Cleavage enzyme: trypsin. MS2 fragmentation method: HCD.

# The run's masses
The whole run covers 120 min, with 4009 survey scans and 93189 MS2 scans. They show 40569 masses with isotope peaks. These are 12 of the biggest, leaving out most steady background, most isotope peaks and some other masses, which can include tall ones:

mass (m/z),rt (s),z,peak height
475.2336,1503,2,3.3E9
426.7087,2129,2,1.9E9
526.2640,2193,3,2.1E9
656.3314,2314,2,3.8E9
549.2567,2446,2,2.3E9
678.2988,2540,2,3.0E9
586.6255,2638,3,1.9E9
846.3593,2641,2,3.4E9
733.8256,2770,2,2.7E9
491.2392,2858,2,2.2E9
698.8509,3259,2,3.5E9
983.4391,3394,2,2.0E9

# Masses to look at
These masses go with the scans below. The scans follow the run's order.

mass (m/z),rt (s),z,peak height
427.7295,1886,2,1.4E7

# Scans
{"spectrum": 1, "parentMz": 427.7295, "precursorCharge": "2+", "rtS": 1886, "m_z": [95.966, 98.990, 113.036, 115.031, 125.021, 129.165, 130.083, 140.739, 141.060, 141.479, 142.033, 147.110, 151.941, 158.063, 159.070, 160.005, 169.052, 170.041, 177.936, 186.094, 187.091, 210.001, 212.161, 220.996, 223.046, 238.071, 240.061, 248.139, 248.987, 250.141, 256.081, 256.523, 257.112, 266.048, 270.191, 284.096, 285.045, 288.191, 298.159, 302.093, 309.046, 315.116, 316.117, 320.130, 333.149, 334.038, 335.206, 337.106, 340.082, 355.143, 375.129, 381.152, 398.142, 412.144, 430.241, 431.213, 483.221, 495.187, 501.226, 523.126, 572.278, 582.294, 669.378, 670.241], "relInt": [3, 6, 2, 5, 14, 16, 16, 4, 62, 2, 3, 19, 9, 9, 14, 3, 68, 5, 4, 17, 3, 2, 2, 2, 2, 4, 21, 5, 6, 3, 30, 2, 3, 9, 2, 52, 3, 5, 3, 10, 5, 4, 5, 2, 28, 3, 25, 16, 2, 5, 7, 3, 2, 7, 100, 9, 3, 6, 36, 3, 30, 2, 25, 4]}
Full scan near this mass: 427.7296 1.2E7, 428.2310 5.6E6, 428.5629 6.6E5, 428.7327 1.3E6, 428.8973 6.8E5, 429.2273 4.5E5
Leading candidate: ANPAAPWK (90%)
Assignments: 130.08 [y1-NH3] | 147.11 [y1] | 186.09 [b2] | 430.24 [y3] | 669.38 [y6]

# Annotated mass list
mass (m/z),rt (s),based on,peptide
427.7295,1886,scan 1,ANPAAPWK